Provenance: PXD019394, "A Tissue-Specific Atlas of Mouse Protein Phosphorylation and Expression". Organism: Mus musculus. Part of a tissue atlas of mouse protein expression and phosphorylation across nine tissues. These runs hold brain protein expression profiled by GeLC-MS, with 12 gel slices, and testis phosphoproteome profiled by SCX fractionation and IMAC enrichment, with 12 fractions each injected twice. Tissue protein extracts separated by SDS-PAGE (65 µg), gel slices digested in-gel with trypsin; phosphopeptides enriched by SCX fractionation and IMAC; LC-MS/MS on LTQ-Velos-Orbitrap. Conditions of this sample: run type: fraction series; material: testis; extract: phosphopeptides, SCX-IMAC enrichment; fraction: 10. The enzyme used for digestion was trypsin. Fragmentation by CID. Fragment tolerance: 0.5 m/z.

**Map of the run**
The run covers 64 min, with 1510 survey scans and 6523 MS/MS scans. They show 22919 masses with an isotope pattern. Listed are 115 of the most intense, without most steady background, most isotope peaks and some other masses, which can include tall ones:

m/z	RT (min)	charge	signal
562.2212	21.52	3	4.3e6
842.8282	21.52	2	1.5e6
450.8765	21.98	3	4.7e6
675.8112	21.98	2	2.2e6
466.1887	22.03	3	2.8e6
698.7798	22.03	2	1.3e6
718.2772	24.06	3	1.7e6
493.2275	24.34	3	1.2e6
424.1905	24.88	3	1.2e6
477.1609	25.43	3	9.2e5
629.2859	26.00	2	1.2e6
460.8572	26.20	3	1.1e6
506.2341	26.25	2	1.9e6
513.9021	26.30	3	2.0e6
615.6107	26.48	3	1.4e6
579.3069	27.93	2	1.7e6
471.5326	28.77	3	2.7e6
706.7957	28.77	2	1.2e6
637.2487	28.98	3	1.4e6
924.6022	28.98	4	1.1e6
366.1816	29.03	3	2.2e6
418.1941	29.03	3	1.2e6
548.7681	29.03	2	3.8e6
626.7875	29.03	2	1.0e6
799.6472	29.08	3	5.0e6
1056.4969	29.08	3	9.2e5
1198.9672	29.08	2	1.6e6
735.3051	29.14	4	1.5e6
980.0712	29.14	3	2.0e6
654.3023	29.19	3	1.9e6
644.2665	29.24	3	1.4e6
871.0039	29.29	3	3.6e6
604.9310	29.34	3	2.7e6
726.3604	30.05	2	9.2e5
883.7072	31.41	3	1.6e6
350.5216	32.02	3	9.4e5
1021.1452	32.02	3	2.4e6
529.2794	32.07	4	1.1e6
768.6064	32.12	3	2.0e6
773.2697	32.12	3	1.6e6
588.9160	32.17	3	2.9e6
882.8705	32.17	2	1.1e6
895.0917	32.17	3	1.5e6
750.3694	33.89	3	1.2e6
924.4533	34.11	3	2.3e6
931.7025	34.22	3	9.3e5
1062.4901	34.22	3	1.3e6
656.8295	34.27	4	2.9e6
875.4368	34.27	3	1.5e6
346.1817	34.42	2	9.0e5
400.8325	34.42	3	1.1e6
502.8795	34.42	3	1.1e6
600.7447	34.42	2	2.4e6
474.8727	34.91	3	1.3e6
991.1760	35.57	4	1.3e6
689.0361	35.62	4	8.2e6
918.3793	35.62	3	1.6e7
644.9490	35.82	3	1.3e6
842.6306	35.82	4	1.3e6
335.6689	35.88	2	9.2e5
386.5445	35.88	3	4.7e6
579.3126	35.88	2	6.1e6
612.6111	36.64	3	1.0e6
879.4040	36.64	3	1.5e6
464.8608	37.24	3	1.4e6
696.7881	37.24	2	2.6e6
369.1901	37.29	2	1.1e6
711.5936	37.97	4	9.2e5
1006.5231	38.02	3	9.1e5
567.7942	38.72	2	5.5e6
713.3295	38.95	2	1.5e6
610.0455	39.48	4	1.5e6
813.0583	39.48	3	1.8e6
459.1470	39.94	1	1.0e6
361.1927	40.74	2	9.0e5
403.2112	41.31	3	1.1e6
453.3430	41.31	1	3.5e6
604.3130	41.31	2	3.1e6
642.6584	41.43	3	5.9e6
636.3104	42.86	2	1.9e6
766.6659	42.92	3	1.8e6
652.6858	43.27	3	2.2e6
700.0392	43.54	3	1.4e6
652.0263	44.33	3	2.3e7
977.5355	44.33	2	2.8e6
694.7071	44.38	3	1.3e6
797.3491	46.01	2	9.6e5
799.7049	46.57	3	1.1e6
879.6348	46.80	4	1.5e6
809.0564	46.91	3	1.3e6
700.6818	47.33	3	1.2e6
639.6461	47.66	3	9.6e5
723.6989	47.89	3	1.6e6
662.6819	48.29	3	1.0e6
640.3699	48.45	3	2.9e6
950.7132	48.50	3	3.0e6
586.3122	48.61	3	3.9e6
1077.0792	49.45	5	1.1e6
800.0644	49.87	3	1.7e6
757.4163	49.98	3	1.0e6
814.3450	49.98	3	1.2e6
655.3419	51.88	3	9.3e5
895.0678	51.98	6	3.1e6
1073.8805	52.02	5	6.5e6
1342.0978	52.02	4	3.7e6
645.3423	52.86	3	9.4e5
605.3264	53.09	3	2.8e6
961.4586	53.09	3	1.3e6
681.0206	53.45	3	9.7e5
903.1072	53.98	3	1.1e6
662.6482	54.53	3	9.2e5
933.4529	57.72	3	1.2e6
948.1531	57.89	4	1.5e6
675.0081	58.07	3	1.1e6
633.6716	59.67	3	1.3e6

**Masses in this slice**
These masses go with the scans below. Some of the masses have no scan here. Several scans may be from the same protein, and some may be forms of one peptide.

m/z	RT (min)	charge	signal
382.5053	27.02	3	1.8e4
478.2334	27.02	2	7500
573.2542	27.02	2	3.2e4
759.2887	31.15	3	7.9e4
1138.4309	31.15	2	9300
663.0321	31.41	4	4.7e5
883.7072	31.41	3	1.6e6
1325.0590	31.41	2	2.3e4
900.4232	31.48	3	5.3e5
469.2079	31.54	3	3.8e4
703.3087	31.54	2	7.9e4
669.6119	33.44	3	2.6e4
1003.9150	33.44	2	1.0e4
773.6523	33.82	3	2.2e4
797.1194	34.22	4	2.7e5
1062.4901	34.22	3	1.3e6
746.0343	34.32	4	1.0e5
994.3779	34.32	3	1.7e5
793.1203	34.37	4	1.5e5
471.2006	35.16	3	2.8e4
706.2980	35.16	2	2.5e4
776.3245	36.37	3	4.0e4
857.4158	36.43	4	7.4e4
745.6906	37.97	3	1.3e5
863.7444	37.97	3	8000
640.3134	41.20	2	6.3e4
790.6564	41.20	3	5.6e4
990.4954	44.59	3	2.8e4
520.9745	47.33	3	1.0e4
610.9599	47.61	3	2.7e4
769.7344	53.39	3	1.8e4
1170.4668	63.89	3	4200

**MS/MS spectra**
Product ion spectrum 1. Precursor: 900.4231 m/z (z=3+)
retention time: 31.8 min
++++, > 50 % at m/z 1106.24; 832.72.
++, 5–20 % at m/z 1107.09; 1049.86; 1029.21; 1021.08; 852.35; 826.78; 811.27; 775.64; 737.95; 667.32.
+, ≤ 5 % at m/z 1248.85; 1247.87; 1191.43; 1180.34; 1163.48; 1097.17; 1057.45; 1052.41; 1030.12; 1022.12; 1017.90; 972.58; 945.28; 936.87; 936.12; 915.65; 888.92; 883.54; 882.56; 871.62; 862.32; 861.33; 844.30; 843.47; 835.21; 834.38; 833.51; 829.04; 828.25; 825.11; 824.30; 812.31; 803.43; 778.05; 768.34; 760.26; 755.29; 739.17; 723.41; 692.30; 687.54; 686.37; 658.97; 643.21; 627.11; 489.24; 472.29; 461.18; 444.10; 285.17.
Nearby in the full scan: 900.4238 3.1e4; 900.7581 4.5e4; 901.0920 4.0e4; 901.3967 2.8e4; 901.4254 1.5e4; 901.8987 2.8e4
Best candidate: GFP[Oxidation]GNP[Oxidation]GPP[Oxidation]GSP[Oxidation]GAAGHQGAIGSP[Oxidation]GPAGPR
Conf.: possible, 55%
Next best: GFP[Oxidation]GNPGP[Oxidation]P[Oxidation]GSP[Oxidation]GAAGHQGAIGSP[Oxidation]GPAGPR [unlikely, 10%]; anything else [unlikely, 35%]
These differ only in where the modification sits.
From: Collagen alpha-1(III) chain (Col3a1, P08121), if the peptide is right
Labelled peaks (best match):
* 489.24 = b5+
* 667.32 = y7+
* 737.95 = y25+++
* 811.27 = y9+
* 812.31 = y9+ M+1
* 824.30 = b18++
* 832.72 = y28+++
* 852.35 = b9-NH3+
* 1021.08 = y23++
* 1052.41 = y12+
* 1097.17 = y25-H2O++
* 1106.24 = y25++

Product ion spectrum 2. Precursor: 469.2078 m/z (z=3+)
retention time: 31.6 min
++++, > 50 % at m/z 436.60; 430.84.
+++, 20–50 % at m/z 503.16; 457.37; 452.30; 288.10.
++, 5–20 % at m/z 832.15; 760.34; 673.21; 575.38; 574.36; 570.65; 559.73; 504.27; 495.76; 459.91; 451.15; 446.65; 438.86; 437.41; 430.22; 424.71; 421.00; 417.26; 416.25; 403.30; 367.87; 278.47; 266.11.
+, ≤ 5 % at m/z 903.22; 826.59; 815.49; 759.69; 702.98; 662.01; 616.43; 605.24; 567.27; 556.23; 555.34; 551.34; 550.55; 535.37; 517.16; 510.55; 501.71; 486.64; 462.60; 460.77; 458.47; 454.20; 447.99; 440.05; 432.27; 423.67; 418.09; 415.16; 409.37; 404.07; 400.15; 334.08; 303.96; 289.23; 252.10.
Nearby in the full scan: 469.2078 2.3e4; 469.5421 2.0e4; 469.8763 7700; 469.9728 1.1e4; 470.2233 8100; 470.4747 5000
Best candidate: RTYS[Phospho]DEASQLR
Conf.: probable, 90%
Next best: RT[Phospho]YSDEASQLR [unlikely, 5%]
These differ only in where the modification sits.
From: Rab11 family-interacting protein 5 (Rab11fip5, Q6ZQ33)
Labelled peaks (best match):
* 288.10 = y2+
* 367.87 = b6-H3PO4++
* 403.30 = b7-H3PO4++
* 416.25 = y3+
* 421.00 = b3+
* 436.60 = prec-H3PO4+++
* 446.65 = b8-H3PO4++
* 452.30 = b7++
* 495.76 = b8++
* 503.16 = y4+
* 504.27 = y4+ M+1
* 510.55 = b9-H3PO4++
* 559.73 = b9++
* 567.27 = b10-H3PO4++
* 574.36 = y5+
* 575.38 = y5+ M+1
* 605.24 = b5-H3PO4+
* 832.15 = b6+
* 903.22 = b7+

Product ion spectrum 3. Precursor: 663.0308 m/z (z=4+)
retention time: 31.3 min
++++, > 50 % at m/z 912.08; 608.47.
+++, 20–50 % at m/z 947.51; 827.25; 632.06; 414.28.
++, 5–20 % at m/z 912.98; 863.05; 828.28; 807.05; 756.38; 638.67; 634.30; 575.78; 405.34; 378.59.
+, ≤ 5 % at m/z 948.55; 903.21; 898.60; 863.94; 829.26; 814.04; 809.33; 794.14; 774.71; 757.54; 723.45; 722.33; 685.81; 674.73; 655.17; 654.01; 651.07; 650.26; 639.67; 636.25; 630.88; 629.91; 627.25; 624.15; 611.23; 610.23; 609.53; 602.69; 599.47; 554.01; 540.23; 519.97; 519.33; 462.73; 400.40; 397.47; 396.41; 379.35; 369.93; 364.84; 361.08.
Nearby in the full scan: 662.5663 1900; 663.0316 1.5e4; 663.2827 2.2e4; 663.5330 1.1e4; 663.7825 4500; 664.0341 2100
Best candidate: TARPNSEAPLS[Phospho]GS[Phospho]EDADDSNKLSK
Conf.: possible, 40%
Next best: TARPNSEAPLSGSEDADDS[Phospho]NKLS[Phospho]K [unlikely, 15%]; TARPNSEAPLS[Phospho]GSEDADDSNKLS[Phospho]K [unlikely, 15%]; TARPNSEAPLS[Phospho]GSEDADDS[Phospho]NKLSK [unlikely, 10%]; anything else [unlikely, 20%]
These differ only in where the modification sits.
From: Eukaryotic translation initiation factor 5B (Eif5b, Q05D44), if the peptide is right
Labelled peaks (best match):
* 396.41 = y7++
* 405.34 = b8-H2O++
* 414.28 = b8++
* 540.23 = b5+
* 575.78 = y16-H3PO4+++ or y15+++
* 608.47 = y16+++
* 638.67 = prec-H3PO4++++
* 723.45 = y13++
* 756.38 = b7+
* 757.54 = b7+ M+1
* 807.05 = y14++
* 827.25 = b8+
* 828.28 = b8+ M+1
* 863.05 = y16-H3PO4++ or y15++
* 898.60 = y17-H3PO4++
* 912.08 = y16++
* 947.51 = y17++

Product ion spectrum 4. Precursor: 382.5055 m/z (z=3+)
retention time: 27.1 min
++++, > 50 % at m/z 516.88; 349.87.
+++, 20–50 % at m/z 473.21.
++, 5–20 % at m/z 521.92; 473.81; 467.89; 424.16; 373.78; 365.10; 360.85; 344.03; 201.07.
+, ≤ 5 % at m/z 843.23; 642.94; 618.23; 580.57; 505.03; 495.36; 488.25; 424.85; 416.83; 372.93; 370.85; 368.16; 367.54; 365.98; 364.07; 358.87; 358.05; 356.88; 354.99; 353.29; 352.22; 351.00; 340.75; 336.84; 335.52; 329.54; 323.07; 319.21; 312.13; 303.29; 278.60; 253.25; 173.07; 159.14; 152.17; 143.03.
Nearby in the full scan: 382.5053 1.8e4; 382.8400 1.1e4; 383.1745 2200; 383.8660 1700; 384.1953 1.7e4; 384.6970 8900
Best candidate: ISIC[Carbamidomethyl]S[Phospho]SDKR
Conf.: confident, 98%
From: Histone deacetylase 1 (Hdac1, O09106)
Labelled peaks:
* 152.17 = y2++
* 173.07 = a2+
* 201.07 = b2+
* 303.29 = y2+
* 336.84 = y5++
* 349.87 = prec-H3PO4+++
* 367.54 = y6-H3PO4++
* 416.83 = y6++
* 424.16 = y7-H3PO4++
* 467.89 = y8-H3PO4++
* 473.21 = y7++
* 516.88 = y8++

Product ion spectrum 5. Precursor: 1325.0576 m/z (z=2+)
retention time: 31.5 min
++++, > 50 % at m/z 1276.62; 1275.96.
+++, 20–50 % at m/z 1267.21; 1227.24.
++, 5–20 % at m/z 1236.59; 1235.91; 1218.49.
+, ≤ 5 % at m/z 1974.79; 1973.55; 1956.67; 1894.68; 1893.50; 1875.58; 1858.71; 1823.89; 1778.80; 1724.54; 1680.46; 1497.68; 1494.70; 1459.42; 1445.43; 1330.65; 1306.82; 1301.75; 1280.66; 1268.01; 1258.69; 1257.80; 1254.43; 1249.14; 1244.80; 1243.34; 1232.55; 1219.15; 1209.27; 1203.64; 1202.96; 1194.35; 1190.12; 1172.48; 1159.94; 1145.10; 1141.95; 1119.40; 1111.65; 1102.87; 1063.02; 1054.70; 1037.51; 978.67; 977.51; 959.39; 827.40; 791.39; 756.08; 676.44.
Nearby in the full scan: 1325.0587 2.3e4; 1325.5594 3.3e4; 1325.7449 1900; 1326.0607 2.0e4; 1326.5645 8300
Best candidate: TARPNSEAPLS[Phospho]GS[Phospho]EDADDSNKLSK
Conf.: probable, 95%
From: Eukaryotic translation initiation factor 5B (Eif5b, Q05D44)
Labelled peaks:
* 791.39 = y7+
* 827.40 = b8+
* 1190.12 = y22-H3PO4++
* 1202.96 = b23-H3PO4++
* 1275.96 = prec-H3PO4++
* 1330.65 = b13-H3PO4+
* 1459.42 = b14-H3PO4+
* 1724.54 = y16-H3PO4+
* 1858.71 = b17+
* 1893.50 = y17+
* 1894.68 = y17+ M+1

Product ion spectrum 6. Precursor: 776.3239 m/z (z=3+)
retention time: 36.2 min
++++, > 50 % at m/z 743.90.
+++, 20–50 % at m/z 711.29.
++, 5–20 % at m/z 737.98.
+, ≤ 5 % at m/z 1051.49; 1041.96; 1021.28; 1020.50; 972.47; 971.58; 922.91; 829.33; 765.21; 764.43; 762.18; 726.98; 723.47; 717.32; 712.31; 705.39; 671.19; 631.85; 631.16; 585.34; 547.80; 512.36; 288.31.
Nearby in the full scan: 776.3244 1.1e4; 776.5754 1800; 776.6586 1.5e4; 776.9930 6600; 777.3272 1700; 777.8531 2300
Best candidate: KEANEVLS[Phospho]DS[Phospho]AGEDHPAELR
Conf.: probable, 90%
From: a variant or close relative of ATPase MORC2A (Morc2a, Q69ZX6)
Labelled peaks:
* 723.47 = y13-H3PO4++
* 743.90 = prec-H3PO4+++
* 971.58 = b18-H3PO4++
* 1020.50 = b18++

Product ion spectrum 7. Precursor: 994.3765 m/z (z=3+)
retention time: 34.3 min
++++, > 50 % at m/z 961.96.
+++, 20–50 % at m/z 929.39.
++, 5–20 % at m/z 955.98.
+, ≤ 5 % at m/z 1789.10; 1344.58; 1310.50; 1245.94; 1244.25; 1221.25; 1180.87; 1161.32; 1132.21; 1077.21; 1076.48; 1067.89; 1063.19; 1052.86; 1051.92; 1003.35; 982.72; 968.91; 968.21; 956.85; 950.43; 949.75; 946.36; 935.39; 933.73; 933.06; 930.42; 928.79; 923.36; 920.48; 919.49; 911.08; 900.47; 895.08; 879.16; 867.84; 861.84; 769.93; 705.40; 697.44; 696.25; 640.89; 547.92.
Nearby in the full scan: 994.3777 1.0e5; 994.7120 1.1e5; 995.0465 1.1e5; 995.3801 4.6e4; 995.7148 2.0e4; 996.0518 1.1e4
Best candidate: IAC[Carbamidomethyl]EEEFS[Phospho]DS[Phospho]DEEGEGGRKNSSNFK
Conf.: probable, 90%
From: Histone deacetylase 1 (Hdac1, O09106)
Labelled peaks:
* 547.92 = y10++
* 640.89 = y12++
* 769.93 = y14++
* 900.47 = y23-H3PO4+++
* 911.08 = y16++
* 933.06 = y23+++
* 961.96 = prec-H3PO4+++
* 968.21 = y17++
* 1003.35 = y18-H3PO4++
* 1051.92 = y18++

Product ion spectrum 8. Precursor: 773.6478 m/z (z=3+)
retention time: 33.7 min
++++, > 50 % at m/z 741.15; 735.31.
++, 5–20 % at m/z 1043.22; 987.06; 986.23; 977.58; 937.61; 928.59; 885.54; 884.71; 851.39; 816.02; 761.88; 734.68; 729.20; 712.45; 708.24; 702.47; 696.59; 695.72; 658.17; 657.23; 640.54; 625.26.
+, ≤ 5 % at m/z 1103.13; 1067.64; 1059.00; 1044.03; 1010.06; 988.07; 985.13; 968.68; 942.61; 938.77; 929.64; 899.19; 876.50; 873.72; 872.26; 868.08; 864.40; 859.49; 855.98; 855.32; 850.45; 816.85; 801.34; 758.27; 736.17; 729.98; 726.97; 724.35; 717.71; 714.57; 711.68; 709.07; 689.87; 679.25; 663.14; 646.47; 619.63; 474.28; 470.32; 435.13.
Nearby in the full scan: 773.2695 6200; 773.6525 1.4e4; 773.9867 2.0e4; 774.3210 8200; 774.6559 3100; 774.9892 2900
Best candidate: SFISSS[Phospho]PSS[Phospho]PSRAQDHESPR
Conf.: possible, 50%
Next best: SFISSSPS[Phospho]S[Phospho]PSRAQDHESPR [unlikely, 10%]; SFISSS[Phospho]PS[Phospho]SPSRAQDHESPR [unlikely, 10%]; SFISS[Phospho]SPSS[Phospho]PSRAQDHESPR [unlikely, 5%]; anything else [unlikely, 25%]
These differ only in where the modification sits.
From: Isoform 5 of Sorbin and SH3 domain-containing protein 2 (Sorbs2, Q3UTJ2-5) (or a close relative), if the peptide is right
Labelled peaks (best match):
* 435.13 = b4+
* 625.26 = y5+
* 640.54 = y11++
* 658.17 = y17+++
* 695.72 = y18+++
* 741.15 = prec-H3PO4+++
* 816.02 = y14++
* 851.39 = y7-NH3+
* 986.23 = y17++
* 1043.22 = y18++

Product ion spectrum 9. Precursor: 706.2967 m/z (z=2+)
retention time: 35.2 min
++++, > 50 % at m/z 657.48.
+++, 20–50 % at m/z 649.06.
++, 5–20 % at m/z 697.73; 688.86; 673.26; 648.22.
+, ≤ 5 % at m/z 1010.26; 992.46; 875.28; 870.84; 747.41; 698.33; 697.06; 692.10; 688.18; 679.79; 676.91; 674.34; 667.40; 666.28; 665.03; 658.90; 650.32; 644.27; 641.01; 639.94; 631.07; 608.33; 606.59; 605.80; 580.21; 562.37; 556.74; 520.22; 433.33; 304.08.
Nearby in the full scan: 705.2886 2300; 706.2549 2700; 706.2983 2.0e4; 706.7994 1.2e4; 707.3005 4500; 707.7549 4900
Best candidate: NSSTFKS[Phospho]FEER
Conf.: probable, 95%
From: Tumor protein D53 (Tpd52l1, O54818)
Labelled peaks:
* 304.08 = y2+
* 605.80 = y9++
* 648.22 = b6-NH3+
* 649.06 = y5-H3PO4+ or y10++
* 657.48 = prec-H3PO4++
* 1010.26 = b9-H3PO4+

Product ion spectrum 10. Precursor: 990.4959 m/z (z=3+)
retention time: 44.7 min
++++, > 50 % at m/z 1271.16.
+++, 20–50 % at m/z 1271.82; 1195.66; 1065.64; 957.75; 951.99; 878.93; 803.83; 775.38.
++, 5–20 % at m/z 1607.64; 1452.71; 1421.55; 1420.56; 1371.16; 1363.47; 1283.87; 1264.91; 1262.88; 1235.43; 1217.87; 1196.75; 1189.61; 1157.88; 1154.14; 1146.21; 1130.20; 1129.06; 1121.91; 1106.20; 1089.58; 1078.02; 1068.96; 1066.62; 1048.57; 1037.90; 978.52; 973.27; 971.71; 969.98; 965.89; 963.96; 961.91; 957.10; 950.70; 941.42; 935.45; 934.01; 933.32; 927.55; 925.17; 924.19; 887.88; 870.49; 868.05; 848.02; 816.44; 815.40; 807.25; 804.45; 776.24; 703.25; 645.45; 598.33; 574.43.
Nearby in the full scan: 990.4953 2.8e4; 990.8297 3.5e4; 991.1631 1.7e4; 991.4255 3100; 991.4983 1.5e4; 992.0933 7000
Best candidate: GDAGQPGEKGPP[Oxidation]GAQGPP[Oxidation]GSP[Oxidation]GPLGIAGLTGAR
Conf.: unlikely, 20%
Next best: GDAGQP[Oxidation]GEKGPPGAQGPP[Oxidation]GSP[Oxidation]GPLGIAGLTGAR [unlikely, 15%]; anything else [likely, 65%]
These differ only in where the modification sits.
From: Collagen alpha-1(III) chain (Col3a1, P08121), if the peptide is right
Labelled peaks (best match):
* 574.43 = y6+
* 598.33 = y13++
* 645.45 = y7+
* 775.38 = y17++
* 803.83 = y18++
* 815.40 = y9+
* 816.44 = y9+ M+1
* 848.02 = y28+++
* 868.05 = y19++
* 878.93 = b20-H2O++
* 887.88 = b20++
* 933.32 = y31+++
* 935.45 = b21-H2O++
* 963.96 = b22-H2O++
* 971.71 = y32+++
* 973.27 = b22++
* 1065.64 = y24++
* 1068.96 = b24-H2O++
* 1078.02 = b24++
* 1089.58 = b12-H2O+
* 1154.14 = b26-H2O++
* 1189.61 = b27-H2O++
* 1195.66 = y13+
* 1196.75 = y13+ M+1
* 1235.43 = b14+
* 1271.16 = y28++
* 1283.87 = b29++
* 1363.47 = b15+
* 1420.56 = b16+
* 1421.55 = b16+ M+1
* 1452.71 = y16+

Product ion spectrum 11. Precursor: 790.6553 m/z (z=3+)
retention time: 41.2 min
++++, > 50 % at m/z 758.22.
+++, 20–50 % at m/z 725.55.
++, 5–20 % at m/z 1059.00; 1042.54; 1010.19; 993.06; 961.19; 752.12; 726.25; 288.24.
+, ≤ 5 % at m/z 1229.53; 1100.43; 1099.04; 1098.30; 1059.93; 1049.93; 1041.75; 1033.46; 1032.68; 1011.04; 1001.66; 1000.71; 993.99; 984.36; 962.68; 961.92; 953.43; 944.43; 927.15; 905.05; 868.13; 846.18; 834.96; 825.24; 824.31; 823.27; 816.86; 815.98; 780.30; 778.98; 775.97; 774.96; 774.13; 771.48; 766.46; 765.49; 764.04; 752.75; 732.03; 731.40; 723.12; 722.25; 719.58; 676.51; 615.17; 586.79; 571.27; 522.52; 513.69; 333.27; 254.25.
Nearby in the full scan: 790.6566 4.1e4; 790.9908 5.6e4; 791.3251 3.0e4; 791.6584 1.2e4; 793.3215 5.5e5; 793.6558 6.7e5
Best candidate: no reliable match

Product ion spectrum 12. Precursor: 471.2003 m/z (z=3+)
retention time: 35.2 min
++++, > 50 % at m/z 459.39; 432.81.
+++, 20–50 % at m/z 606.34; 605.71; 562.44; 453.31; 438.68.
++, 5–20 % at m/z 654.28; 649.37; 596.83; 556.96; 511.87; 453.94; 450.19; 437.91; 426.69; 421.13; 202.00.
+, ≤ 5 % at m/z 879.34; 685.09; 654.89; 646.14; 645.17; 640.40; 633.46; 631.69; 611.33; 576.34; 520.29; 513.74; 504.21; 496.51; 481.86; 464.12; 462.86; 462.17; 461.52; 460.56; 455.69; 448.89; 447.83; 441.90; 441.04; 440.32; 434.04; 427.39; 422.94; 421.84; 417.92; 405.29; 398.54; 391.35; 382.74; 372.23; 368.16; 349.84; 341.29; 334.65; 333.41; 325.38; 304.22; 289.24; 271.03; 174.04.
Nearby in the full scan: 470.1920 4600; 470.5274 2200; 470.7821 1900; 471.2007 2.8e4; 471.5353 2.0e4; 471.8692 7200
Best candidate: NSSTFKS[Phospho]FEER
Conf.: confident, 98%
From: Tumor protein D53 (Tpd52l1, O54818)
Labelled peaks:
* 202.00 = b2+
* 304.22 = y2+
* 438.68 = prec-H3PO4+++
* 462.86 = y7-H3PO4++
* 511.87 = y7++
* 556.96 = y9-H3PO4++
* 562.44 = y8++
* 596.83 = y9-H2O++
* 605.71 = y9++
* 640.40 = y10-H2O++
* 649.37 = y10++ or y5-H3PO4+

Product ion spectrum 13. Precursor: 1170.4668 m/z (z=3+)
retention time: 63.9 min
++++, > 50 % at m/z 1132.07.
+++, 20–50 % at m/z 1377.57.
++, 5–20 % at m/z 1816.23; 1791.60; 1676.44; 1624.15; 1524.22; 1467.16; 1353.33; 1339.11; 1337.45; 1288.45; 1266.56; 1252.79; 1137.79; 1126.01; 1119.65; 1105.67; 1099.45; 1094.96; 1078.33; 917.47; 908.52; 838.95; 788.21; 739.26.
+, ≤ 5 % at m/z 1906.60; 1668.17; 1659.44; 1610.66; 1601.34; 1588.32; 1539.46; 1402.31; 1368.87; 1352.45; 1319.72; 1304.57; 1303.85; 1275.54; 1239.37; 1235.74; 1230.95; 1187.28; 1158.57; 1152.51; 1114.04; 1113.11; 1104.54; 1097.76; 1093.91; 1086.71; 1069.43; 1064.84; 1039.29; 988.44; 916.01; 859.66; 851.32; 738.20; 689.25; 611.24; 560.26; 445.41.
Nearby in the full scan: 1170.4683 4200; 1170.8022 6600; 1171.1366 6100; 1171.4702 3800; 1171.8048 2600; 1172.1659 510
Best candidate: QQFHSKPADS[Phospho]DS[Phospho]DDDPLEAFMAEVEDQAAR
Conf.: probable, 95%
From: ATP-dependent RNA helicase DDX42 (Ddx42, Q810A7)
Labelled peaks:
* 611.24 = b5-NH3+
* 689.25 = y6+
* 738.20 = b6-H2O+
* 739.26 = b6-NH3+
* 788.21 = y7+
* 838.95 = y15++
* 988.44 = y9+
* 1039.29 = b9+
* 1094.96 = y19++
* 1119.65 = y10+
* 1137.79 = prec-H3PO4+++
* 1152.51 = y20++
* 1266.56 = y11+
* 1288.45 = b22-NH3++ or b22-H2O++
* 1337.45 = y12+
* 1377.57 = y24++
* 1524.22 = b26-H2O++
* 1668.17 = b29++
* 1791.60 = y16+
* 1906.60 = y17+

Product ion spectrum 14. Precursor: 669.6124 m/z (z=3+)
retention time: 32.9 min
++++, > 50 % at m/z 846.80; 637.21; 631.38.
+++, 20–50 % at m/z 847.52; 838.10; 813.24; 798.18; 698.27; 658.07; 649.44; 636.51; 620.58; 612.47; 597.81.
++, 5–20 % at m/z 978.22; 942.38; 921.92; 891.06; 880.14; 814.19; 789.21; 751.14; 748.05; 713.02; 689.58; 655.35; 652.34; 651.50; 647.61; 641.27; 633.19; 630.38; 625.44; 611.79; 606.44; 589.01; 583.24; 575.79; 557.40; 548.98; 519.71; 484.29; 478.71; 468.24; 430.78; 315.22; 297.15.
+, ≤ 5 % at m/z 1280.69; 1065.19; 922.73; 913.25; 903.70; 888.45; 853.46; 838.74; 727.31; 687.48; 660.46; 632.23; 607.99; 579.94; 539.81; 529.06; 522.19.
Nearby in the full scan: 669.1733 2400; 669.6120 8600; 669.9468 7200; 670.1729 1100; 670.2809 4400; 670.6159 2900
Best candidate: KSVPTVDS[Phospho]GNEDDDSSFK
Conf.: confident, 99%
From: Eukaryotic translation initiation factor 5B (Eif5b, Q05D44)
Labelled peaks:
* 297.15 = b3-H2O+
* 315.22 = b3+
* 468.24 = y4+
* 484.29 = b10-H3PO4++
* 548.98 = b11-H3PO4++
* 557.40 = y10++
* 583.24 = y5+
* 597.81 = b11++
* 606.44 = b12-H3PO4++
* 612.47 = b6+
* 637.21 = prec-H3PO4+++
* 649.44 = y12-H3PO4++
* 655.35 = b12++
* 689.58 = y12-H2O++ or y12-NH3++
* 698.27 = y6+
* 713.02 = b13++
* 727.31 = b7+
* 748.05 = y13++
* 789.21 = y14-H2O++
* 798.18 = y14++
* 813.24 = y7+
* 814.19 = y7+ M+1
* 846.80 = y15++
* 853.46 = b9-H3PO4+
* 891.06 = y17-H3PO4++
* 921.92 = b17-H2O++
* 942.38 = y8+

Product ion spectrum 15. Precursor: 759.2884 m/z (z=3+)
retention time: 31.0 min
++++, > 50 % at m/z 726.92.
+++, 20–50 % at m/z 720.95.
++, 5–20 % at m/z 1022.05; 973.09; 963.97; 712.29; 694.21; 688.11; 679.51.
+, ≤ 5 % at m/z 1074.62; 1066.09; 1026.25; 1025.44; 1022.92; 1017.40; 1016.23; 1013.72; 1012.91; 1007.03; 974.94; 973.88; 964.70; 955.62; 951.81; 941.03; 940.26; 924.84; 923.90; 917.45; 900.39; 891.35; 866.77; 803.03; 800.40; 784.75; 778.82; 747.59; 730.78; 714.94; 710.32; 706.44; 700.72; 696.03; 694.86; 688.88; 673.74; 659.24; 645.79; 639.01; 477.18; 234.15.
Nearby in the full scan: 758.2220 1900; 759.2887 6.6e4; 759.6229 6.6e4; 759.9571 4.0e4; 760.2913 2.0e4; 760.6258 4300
Best candidate: KTS[Phospho]FDENDS[Phospho]EELEDKDSK
Conf.: probable, 85%
Next best: KT[Phospho]SFDENDS[Phospho]EELEDKDSK [unlikely, 10%]
These differ only in where the modification sits.
From: Eukaryotic translation initiation factor 5B (Eif5b, Q05D44)
Labelled peaks (best match):
* 234.15 = y2+
* 688.11 = y11++
* 726.92 = prec-H3PO4+++
* 973.09 = b16-H3PO4++
* 1012.91 = b16-H2O++
* 1017.40 = b8+
* 1022.05 = b16++
* 1025.44 = y17-H3PO4++

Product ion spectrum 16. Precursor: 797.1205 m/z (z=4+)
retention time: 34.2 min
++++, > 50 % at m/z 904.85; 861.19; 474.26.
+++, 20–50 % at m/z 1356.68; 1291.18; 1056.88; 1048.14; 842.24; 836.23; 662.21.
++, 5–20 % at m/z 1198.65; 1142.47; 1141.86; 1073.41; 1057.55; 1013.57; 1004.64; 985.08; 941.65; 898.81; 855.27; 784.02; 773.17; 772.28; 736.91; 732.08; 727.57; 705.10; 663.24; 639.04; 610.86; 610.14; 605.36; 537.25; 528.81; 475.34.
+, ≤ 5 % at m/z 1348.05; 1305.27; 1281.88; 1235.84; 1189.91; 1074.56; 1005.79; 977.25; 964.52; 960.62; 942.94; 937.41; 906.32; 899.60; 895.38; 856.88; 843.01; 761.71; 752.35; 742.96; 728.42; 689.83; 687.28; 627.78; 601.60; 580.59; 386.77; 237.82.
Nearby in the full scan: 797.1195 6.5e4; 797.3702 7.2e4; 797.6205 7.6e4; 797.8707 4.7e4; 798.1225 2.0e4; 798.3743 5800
Best candidate: GGAGPP[Oxidation]GP[Oxidation]EGGKGPAGPP[Oxidation]GPP[Oxidation]GASGSP[Oxidation]GLQGMP[Oxidation]GER
Conf.: unlikely, 35%
Next best: GGAGP[Oxidation]P[Oxidation]GPEGGKGPAGPP[Oxidation]GPP[Oxidation]GASGSP[Oxidation]GLQGMP[Oxidation]GER [unlikely, 35%]; anything else [unlikely, 30%]
These differ only in where the modification sits.
From: Collagen alpha-1(III) chain (Col3a1, P08121), if the peptide is right
Labelled peaks (best match):
* 237.82 = y4++
* 474.26 = y4+
* 475.34 = y4+ M+1
* 537.25 = y10++
* 605.36 = y5+
* 610.14 = b15++
* 662.21 = y6+
* 663.24 = y6+ M+1
* 687.28 = b17++
* 752.35 = b9+
* 772.28 = b19++ or y7-H2O+
* 773.17 = y7-NH3+ or y16++
* 855.27 = y28+++
* 941.65 = b23++
* 960.62 = y9+
* 985.08 = b24++
* 1013.57 = b25++
* 1048.14 = b26-H2O++
* 1056.88 = b26++
* 1073.41 = y10+
* 1074.56 = y10+ M+1
* 1141.86 = b28++
* 1198.65 = b29++
* 1291.18 = b31++
* 1356.68 = b32++ or b17-NH3+

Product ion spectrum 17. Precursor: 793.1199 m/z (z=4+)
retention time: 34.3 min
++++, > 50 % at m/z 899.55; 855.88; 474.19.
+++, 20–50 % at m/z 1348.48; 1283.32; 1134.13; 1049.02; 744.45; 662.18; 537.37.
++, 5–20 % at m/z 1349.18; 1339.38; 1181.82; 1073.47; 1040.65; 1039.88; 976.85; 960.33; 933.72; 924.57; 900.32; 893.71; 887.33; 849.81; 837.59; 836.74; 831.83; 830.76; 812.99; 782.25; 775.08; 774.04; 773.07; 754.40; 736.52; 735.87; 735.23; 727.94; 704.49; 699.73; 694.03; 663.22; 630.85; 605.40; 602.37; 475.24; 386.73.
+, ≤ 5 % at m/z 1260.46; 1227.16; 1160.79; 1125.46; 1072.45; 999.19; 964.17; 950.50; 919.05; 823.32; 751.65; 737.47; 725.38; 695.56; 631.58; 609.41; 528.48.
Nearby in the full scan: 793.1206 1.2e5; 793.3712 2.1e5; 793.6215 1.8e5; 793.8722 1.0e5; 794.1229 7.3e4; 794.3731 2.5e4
Best candidate: GGAGP[Oxidation]PGPEGGKGPAGPP[Oxidation]GPP[Oxidation]GASGSP[Oxidation]GLQGMP[Oxidation]GER
Conf.: unlikely, 15%
Next best: GGAGPP[Oxidation]GPEGGKGPAGP[Oxidation]PGPP[Oxidation]GASGSP[Oxidation]GLQGMP[Oxidation]GER [unlikely, 15%]; anything else [likely, 70%]
These differ only in where the modification sits.
From: Collagen alpha-1(III) chain (Col3a1, P08121), if the peptide is right
Labelled peaks (best match):
* 474.19 = y4+
* 475.24 = y4+ M+1
* 537.37 = y10++
* 602.37 = b15++
* 605.40 = y5+
* 609.41 = y12++
* 630.85 = b16++
* 662.18 = y6+
* 663.22 = y6+ M+1
* 735.87 = b18++
* 933.72 = b23++
* 976.85 = b24++ or y32+++
* 1039.88 = b26-H2O++
* 1049.02 = b26++
* 1073.47 = y10+
* 1134.13 = b28++
* 1260.46 = b16+
* 1283.32 = b31++
* 1348.48 = b32++

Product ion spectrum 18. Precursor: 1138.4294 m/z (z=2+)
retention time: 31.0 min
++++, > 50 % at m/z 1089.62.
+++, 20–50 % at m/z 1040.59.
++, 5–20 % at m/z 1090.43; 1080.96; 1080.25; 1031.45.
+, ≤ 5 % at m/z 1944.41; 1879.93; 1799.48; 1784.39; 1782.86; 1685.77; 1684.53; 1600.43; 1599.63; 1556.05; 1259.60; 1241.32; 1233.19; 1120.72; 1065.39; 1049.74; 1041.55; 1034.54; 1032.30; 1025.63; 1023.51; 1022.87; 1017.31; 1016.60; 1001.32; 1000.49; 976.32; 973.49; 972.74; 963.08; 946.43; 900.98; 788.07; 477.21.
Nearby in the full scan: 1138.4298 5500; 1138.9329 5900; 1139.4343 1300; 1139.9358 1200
Best candidate: KTS[Phospho]FDENDS[Phospho]EELEDKDSK
Conf.: likely, 75%
Next best: KT[Phospho]SFDENDS[Phospho]EELEDKDSK [unlikely, 25%]
These differ only in where the modification sits.
From: Eukaryotic translation initiation factor 5B (Eif5b, Q05D44)
Labelled peaks (best match):
* 477.21 = y4+
* 946.43 = y8-NH3+
* 972.74 = b16-H3PO4++
* 1016.60 = b17-H3PO4++
* 1017.31 = b8+
* 1025.63 = y17-H3PO4++
* 1089.62 = prec-H3PO4++
* 1241.32 = y10-H2O+
* 1259.60 = y10+
* 1600.43 = y13-NH3+
* 1684.53 = b13+
* 1799.48 = b14+

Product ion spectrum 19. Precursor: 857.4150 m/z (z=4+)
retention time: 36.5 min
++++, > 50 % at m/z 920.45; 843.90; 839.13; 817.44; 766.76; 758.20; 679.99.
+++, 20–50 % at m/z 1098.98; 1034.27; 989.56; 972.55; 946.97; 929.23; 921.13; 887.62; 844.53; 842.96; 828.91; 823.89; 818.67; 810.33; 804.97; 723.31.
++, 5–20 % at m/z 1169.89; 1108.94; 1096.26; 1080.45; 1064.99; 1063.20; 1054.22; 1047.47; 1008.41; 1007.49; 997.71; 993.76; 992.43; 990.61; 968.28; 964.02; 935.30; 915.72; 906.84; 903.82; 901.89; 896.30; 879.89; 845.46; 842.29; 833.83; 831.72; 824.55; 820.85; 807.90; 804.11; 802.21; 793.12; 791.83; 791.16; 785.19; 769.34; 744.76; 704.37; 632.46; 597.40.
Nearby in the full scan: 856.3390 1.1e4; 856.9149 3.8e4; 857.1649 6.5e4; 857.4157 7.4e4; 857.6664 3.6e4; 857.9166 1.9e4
Best candidate: LTAEATGKELSQESSSTAPGSEVTVKQEPAS[Phospho]PK isolated at M+2
Conf.: likely, 80%
Next best: LTAEATGKELSQESSSTAPGS[Phospho]EVTVKQEPASPK isolated at M+2 [unlikely, 5%]; anything else [unlikely, 15%]
These differ only in where the modification sits.
From: Nuclear receptor coactivator 2 (Ncoa2, Q61026)
Labelled peaks (best match):
* 679.99 = b13++
* 723.31 = b14++
* 766.76 = b15++
* 810.33 = b16++
* 817.44 = y15++
* 946.97 = y18++ or y27+++
* 1034.27 = y20++

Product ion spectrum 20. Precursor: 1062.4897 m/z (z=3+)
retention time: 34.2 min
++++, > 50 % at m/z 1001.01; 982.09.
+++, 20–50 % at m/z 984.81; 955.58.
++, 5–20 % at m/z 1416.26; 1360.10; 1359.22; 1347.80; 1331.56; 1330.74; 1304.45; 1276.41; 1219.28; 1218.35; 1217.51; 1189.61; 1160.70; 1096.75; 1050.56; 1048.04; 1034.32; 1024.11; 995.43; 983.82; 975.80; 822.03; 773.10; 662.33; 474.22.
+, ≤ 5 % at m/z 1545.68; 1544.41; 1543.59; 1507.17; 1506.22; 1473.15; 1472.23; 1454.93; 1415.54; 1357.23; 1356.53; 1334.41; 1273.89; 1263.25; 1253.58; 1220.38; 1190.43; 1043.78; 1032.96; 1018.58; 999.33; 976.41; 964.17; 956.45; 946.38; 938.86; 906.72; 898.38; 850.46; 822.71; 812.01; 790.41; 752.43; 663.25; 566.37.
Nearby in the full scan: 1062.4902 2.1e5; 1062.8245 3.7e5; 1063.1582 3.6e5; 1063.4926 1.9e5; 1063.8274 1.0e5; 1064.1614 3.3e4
Best candidate: GGAGP[Oxidation]P[Oxidation]GPEGGKGPAGPP[Oxidation]GPP[Oxidation]GASGSP[Oxidation]GLQGMP[Oxidation]GER
Conf.: likely, 75%
Next best: anything else [unlikely, 25%]
From: Collagen alpha-1(III) chain (Col3a1, P08121), if the peptide is right
Labelled peaks:
* 474.22 = y4+
* 662.33 = y6+
* 663.25 = y6+ M+1
* 752.43 = b9+
* 790.41 = y7+
* 822.03 = y17++
* 850.46 = y18++
* 955.58 = y20++
* 982.09 = y32+++
* 983.82 = y21++
* 984.81 = b24++
* 1001.01 = y33+++
* 1048.04 = b26-H2O++
* 1096.75 = y24++
* 1217.51 = y12+
* 1276.41 = b16+
* 1304.45 = y13+
* 1330.74 = y29++
* 1359.22 = y30++
* 1472.23 = y32++
* 1506.22 = b35++
* 1543.59 = b19+
* 1544.41 = b19+ M+1
* 1545.68 = y16+

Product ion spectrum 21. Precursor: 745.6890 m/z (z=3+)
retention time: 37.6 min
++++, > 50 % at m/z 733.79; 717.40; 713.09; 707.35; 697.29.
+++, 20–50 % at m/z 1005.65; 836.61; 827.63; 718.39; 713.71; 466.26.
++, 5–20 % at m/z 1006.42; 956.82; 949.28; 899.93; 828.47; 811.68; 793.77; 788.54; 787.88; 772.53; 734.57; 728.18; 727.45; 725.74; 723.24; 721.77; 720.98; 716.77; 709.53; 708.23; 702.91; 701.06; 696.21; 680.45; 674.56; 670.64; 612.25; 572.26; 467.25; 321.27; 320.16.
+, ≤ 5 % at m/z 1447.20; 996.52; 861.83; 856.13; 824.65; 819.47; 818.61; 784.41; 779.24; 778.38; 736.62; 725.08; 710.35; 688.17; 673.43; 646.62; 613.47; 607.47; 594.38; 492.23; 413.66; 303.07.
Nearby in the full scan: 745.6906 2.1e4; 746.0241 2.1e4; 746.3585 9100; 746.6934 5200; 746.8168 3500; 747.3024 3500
Best candidate: KPLSVS[Phospho]PSTDGLRSPS[Phospho]PPPR
Conf.: possible, 55%
Next best: KPLSVS[Phospho]PSTDGLRS[Phospho]PSPPPR [unlikely, 20%]; KPLS[Phospho]VSPSTDGLRSPS[Phospho]PPPR [unlikely, 10%]; anything else [unlikely, 15%]
These differ only in where the modification sits.
From: Isoform 5 of Sorbin and SH3 domain-containing protein 2 (Sorbs2, Q3UTJ2-5) (or a close relative)
Labelled peaks (best match):
* 321.27 = b3-H2O+
* 466.26 = y4+
* 467.25 = y4+ M+1
* 572.26 = y10++
* 594.38 = b6-H3PO4+
* 680.45 = y12++
* 701.06 = b13-H2O++
* 713.09 = prec-H3PO4+++
* 772.53 = y14++
* 778.38 = b8-H3PO4+
* 836.61 = b16-H3PO4++
* 899.93 = y17-H3PO4++
* 949.28 = y17++
* 956.82 = y18-H3PO4++
* 996.52 = y18-H2O++
* 1005.65 = y18++

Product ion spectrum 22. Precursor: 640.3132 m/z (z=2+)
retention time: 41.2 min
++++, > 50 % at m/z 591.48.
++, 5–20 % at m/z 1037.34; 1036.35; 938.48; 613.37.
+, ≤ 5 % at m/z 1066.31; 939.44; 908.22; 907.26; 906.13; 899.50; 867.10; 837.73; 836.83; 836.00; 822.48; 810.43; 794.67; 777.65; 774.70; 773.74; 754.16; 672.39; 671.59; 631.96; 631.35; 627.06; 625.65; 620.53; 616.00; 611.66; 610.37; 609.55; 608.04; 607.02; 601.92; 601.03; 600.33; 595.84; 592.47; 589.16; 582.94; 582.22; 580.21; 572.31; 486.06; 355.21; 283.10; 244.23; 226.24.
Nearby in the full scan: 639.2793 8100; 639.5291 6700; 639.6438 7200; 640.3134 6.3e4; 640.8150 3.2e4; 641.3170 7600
Best candidate: RGS[Phospho]NIWLEPK
Conf.: confident, 99%
From: Rab11 family-interacting protein 5 (Rab11fip5, Q6ZQ33)
Labelled peaks:
* 244.23 = y2+
* 283.10 = b3-H3PO4+
* 355.21 = y3-H2O+
* 591.48 = prec-H3PO4++
* 907.26 = b7+
* 908.22 = b7+ M+1
* 938.48 = b8-H3PO4+
* 939.44 = b8-H3PO4+ M+1
* 1036.35 = b8+
* 1037.34 = b8+ M+1

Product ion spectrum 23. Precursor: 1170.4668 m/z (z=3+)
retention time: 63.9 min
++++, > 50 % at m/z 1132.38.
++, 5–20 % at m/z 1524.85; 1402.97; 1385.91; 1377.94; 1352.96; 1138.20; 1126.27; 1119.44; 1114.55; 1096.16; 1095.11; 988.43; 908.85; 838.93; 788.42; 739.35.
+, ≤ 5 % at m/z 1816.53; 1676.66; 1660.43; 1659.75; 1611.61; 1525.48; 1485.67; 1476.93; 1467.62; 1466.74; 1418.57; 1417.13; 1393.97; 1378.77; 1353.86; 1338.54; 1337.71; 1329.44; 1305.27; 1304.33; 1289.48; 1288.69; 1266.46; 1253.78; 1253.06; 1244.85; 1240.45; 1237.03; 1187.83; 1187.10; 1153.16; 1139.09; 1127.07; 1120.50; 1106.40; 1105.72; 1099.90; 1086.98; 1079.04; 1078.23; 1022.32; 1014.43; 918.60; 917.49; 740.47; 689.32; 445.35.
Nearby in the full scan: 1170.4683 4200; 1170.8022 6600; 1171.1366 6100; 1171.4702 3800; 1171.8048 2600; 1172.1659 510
The same precursor as scan 13 and at about the same time. The peaks in common include scan 13's y6+, y7+, y9+, y10+, y11+, y12+, y15++ and y24++.
Best candidate: QQFHSKPADS[Phospho]DS[Phospho]DDDPLEAFMAEVEDQAAR
Conf.: likely, 70%
Next best: QQFHS[Phospho]KPADSDS[Phospho]DDDPLEAFMAEVEDQAAR [unlikely, 15%]; QQFHS[Phospho]KPADS[Phospho]DSDDDPLEAFMAEVEDQAAR [unlikely, 5%]
These differ only in where the modification sits.
From: ATP-dependent RNA helicase DDX42 (Ddx42, Q810A7)
Labelled peaks (best match):
* 445.35 = y4+
* 689.32 = y6+
* 739.35 = b6-NH3+
* 740.47 = b6-NH3+ M+1
* 788.42 = y7+
* 838.93 = y15++
* 988.43 = y9+
* 1086.98 = b18++
* 1119.44 = y10+
* 1120.50 = y10+ M+1
* 1138.20 = prec-H3PO4+++
* 1266.46 = y11+
* 1337.71 = y12+
* 1377.94 = y24++
* 1676.66 = y15+

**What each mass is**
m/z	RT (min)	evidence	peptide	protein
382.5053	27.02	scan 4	ISIC[Carbamidomethyl]S[Phospho]SDKR	Hdac1
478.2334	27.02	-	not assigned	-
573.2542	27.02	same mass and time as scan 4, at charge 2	ISIC[Carbamidomethyl]S[Phospho]SDKR	Hdac1
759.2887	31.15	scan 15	KTS[Phospho]FDENDS[Phospho]EELEDKDSK (site uncertain)	Eif5b
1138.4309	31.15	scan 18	KTS[Phospho]FDENDS[Phospho]EELEDKDSK (site uncertain)	Eif5b
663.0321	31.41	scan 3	TARPNSEAPLS[Phospho]GS[Phospho]EDADDSNKLSK (only a guess)	Eif5b, if the peptide is right
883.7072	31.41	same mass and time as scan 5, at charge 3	TARPNSEAPLS[Phospho]GS[Phospho]EDADDSNKLSK	Eif5b
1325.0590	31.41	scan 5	TARPNSEAPLS[Phospho]GS[Phospho]EDADDSNKLSK	Eif5b
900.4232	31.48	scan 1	GFP[Oxidation]GNP[Oxidation]GPP[Oxidation]GSP[Oxidation]GAAGHQGAIGSP[Oxidation]GPAGPR (uncertain)	Col3a1, if the peptide is right
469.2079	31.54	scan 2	RTYS[Phospho]DEASQLR (site uncertain)	Rab11fip5
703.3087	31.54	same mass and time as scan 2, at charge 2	RTYS[Phospho]DEASQLR (site uncertain)	Rab11fip5
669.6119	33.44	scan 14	KSVPTVDS[Phospho]GNEDDDSSFK	Eif5b
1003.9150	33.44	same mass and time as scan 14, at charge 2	KSVPTVDS[Phospho]GNEDDDSSFK	Eif5b
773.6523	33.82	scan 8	SFISSS[Phospho]PSS[Phospho]PSRAQDHESPR (only a guess)	Sorbs2 (or a close relative), if the peptide is right
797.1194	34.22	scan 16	GGAGPP[Oxidation]GP[Oxidation]EGGKGPAGPP[Oxidation]GPP[Oxidation]GASGSP[Oxidation]GLQGMP[Oxidation]GER (only a guess)	Col3a1, if the peptide is right
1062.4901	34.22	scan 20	GGAGP[Oxidation]P[Oxidation]GPEGGKGPAGPP[Oxidation]GPP[Oxidation]GASGSP[Oxidation]GLQGMP[Oxidation]GER (uncertain)	Col3a1, if the peptide is right
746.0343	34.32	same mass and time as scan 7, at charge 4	IAC[Carbamidomethyl]EEEFS[Phospho]DS[Phospho]DEEGEGGRKNSSNFK	Hdac1
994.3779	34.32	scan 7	IAC[Carbamidomethyl]EEEFS[Phospho]DS[Phospho]DEEGEGGRKNSSNFK	Hdac1
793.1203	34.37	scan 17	GGAGP[Oxidation]PGPEGGKGPAGPP[Oxidation]GPP[Oxidation]GASGSP[Oxidation]GLQGMP[Oxidation]GER (only a guess)	Col3a1, if the peptide is right
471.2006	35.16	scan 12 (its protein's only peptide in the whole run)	NSSTFKS[Phospho]FEER	Tpd52l1 (rests on one peptide)
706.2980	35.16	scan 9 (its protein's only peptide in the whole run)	NSSTFKS[Phospho]FEER	Tpd52l1 (rests on one peptide)
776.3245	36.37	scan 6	KEANEVLS[Phospho]DS[Phospho]AGEDHPAELR	a variant or close relative of Morc2a
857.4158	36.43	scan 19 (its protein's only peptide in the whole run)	LTAEATGKELSQESSSTAPGSEVTVKQEPAS[Phospho]PK isolated at M+2 (site uncertain)	Ncoa2 (rests on one peptide)
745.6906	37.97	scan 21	KPLSVS[Phospho]PSTDGLRSPS[Phospho]PPPR (site uncertain)	Sorbs2 (or a close relative)
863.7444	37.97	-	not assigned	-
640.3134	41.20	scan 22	RGS[Phospho]NIWLEPK	Rab11fip5
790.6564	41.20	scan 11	not assigned	-
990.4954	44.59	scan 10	GDAGQPGEKGPP[Oxidation]GAQGPP[Oxidation]GSP[Oxidation]GPLGIAGLTGAR (only a guess)	Col3a1, if the peptide is right
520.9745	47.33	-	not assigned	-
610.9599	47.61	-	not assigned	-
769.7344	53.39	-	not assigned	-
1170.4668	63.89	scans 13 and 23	QQFHSKPADS[Phospho]DS[Phospho]DDDPLEAFMAEVEDQAAR	Ddx42

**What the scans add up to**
- Scans 2 and 22: 2 peptides of Rab11 family-interacting protein 5 (Rab11fip5, Q6ZQ33). These scans cover residues 339-349 and 726-735 of its 1353 residues.
- Scans 4 and 7: 2 peptides of Histone deacetylase 1 (Hdac1, O09106). These scans cover residues 405-438 of its 482 residues.
- Scans 5, 14, 15 and 18: 3 peptides of Eukaryotic translation initiation factor 5B (Eif5b, Q05D44). These scans cover residues 106-123, 127-150 and 208-225 of its 1216 residues. Scan 3 may belong here too.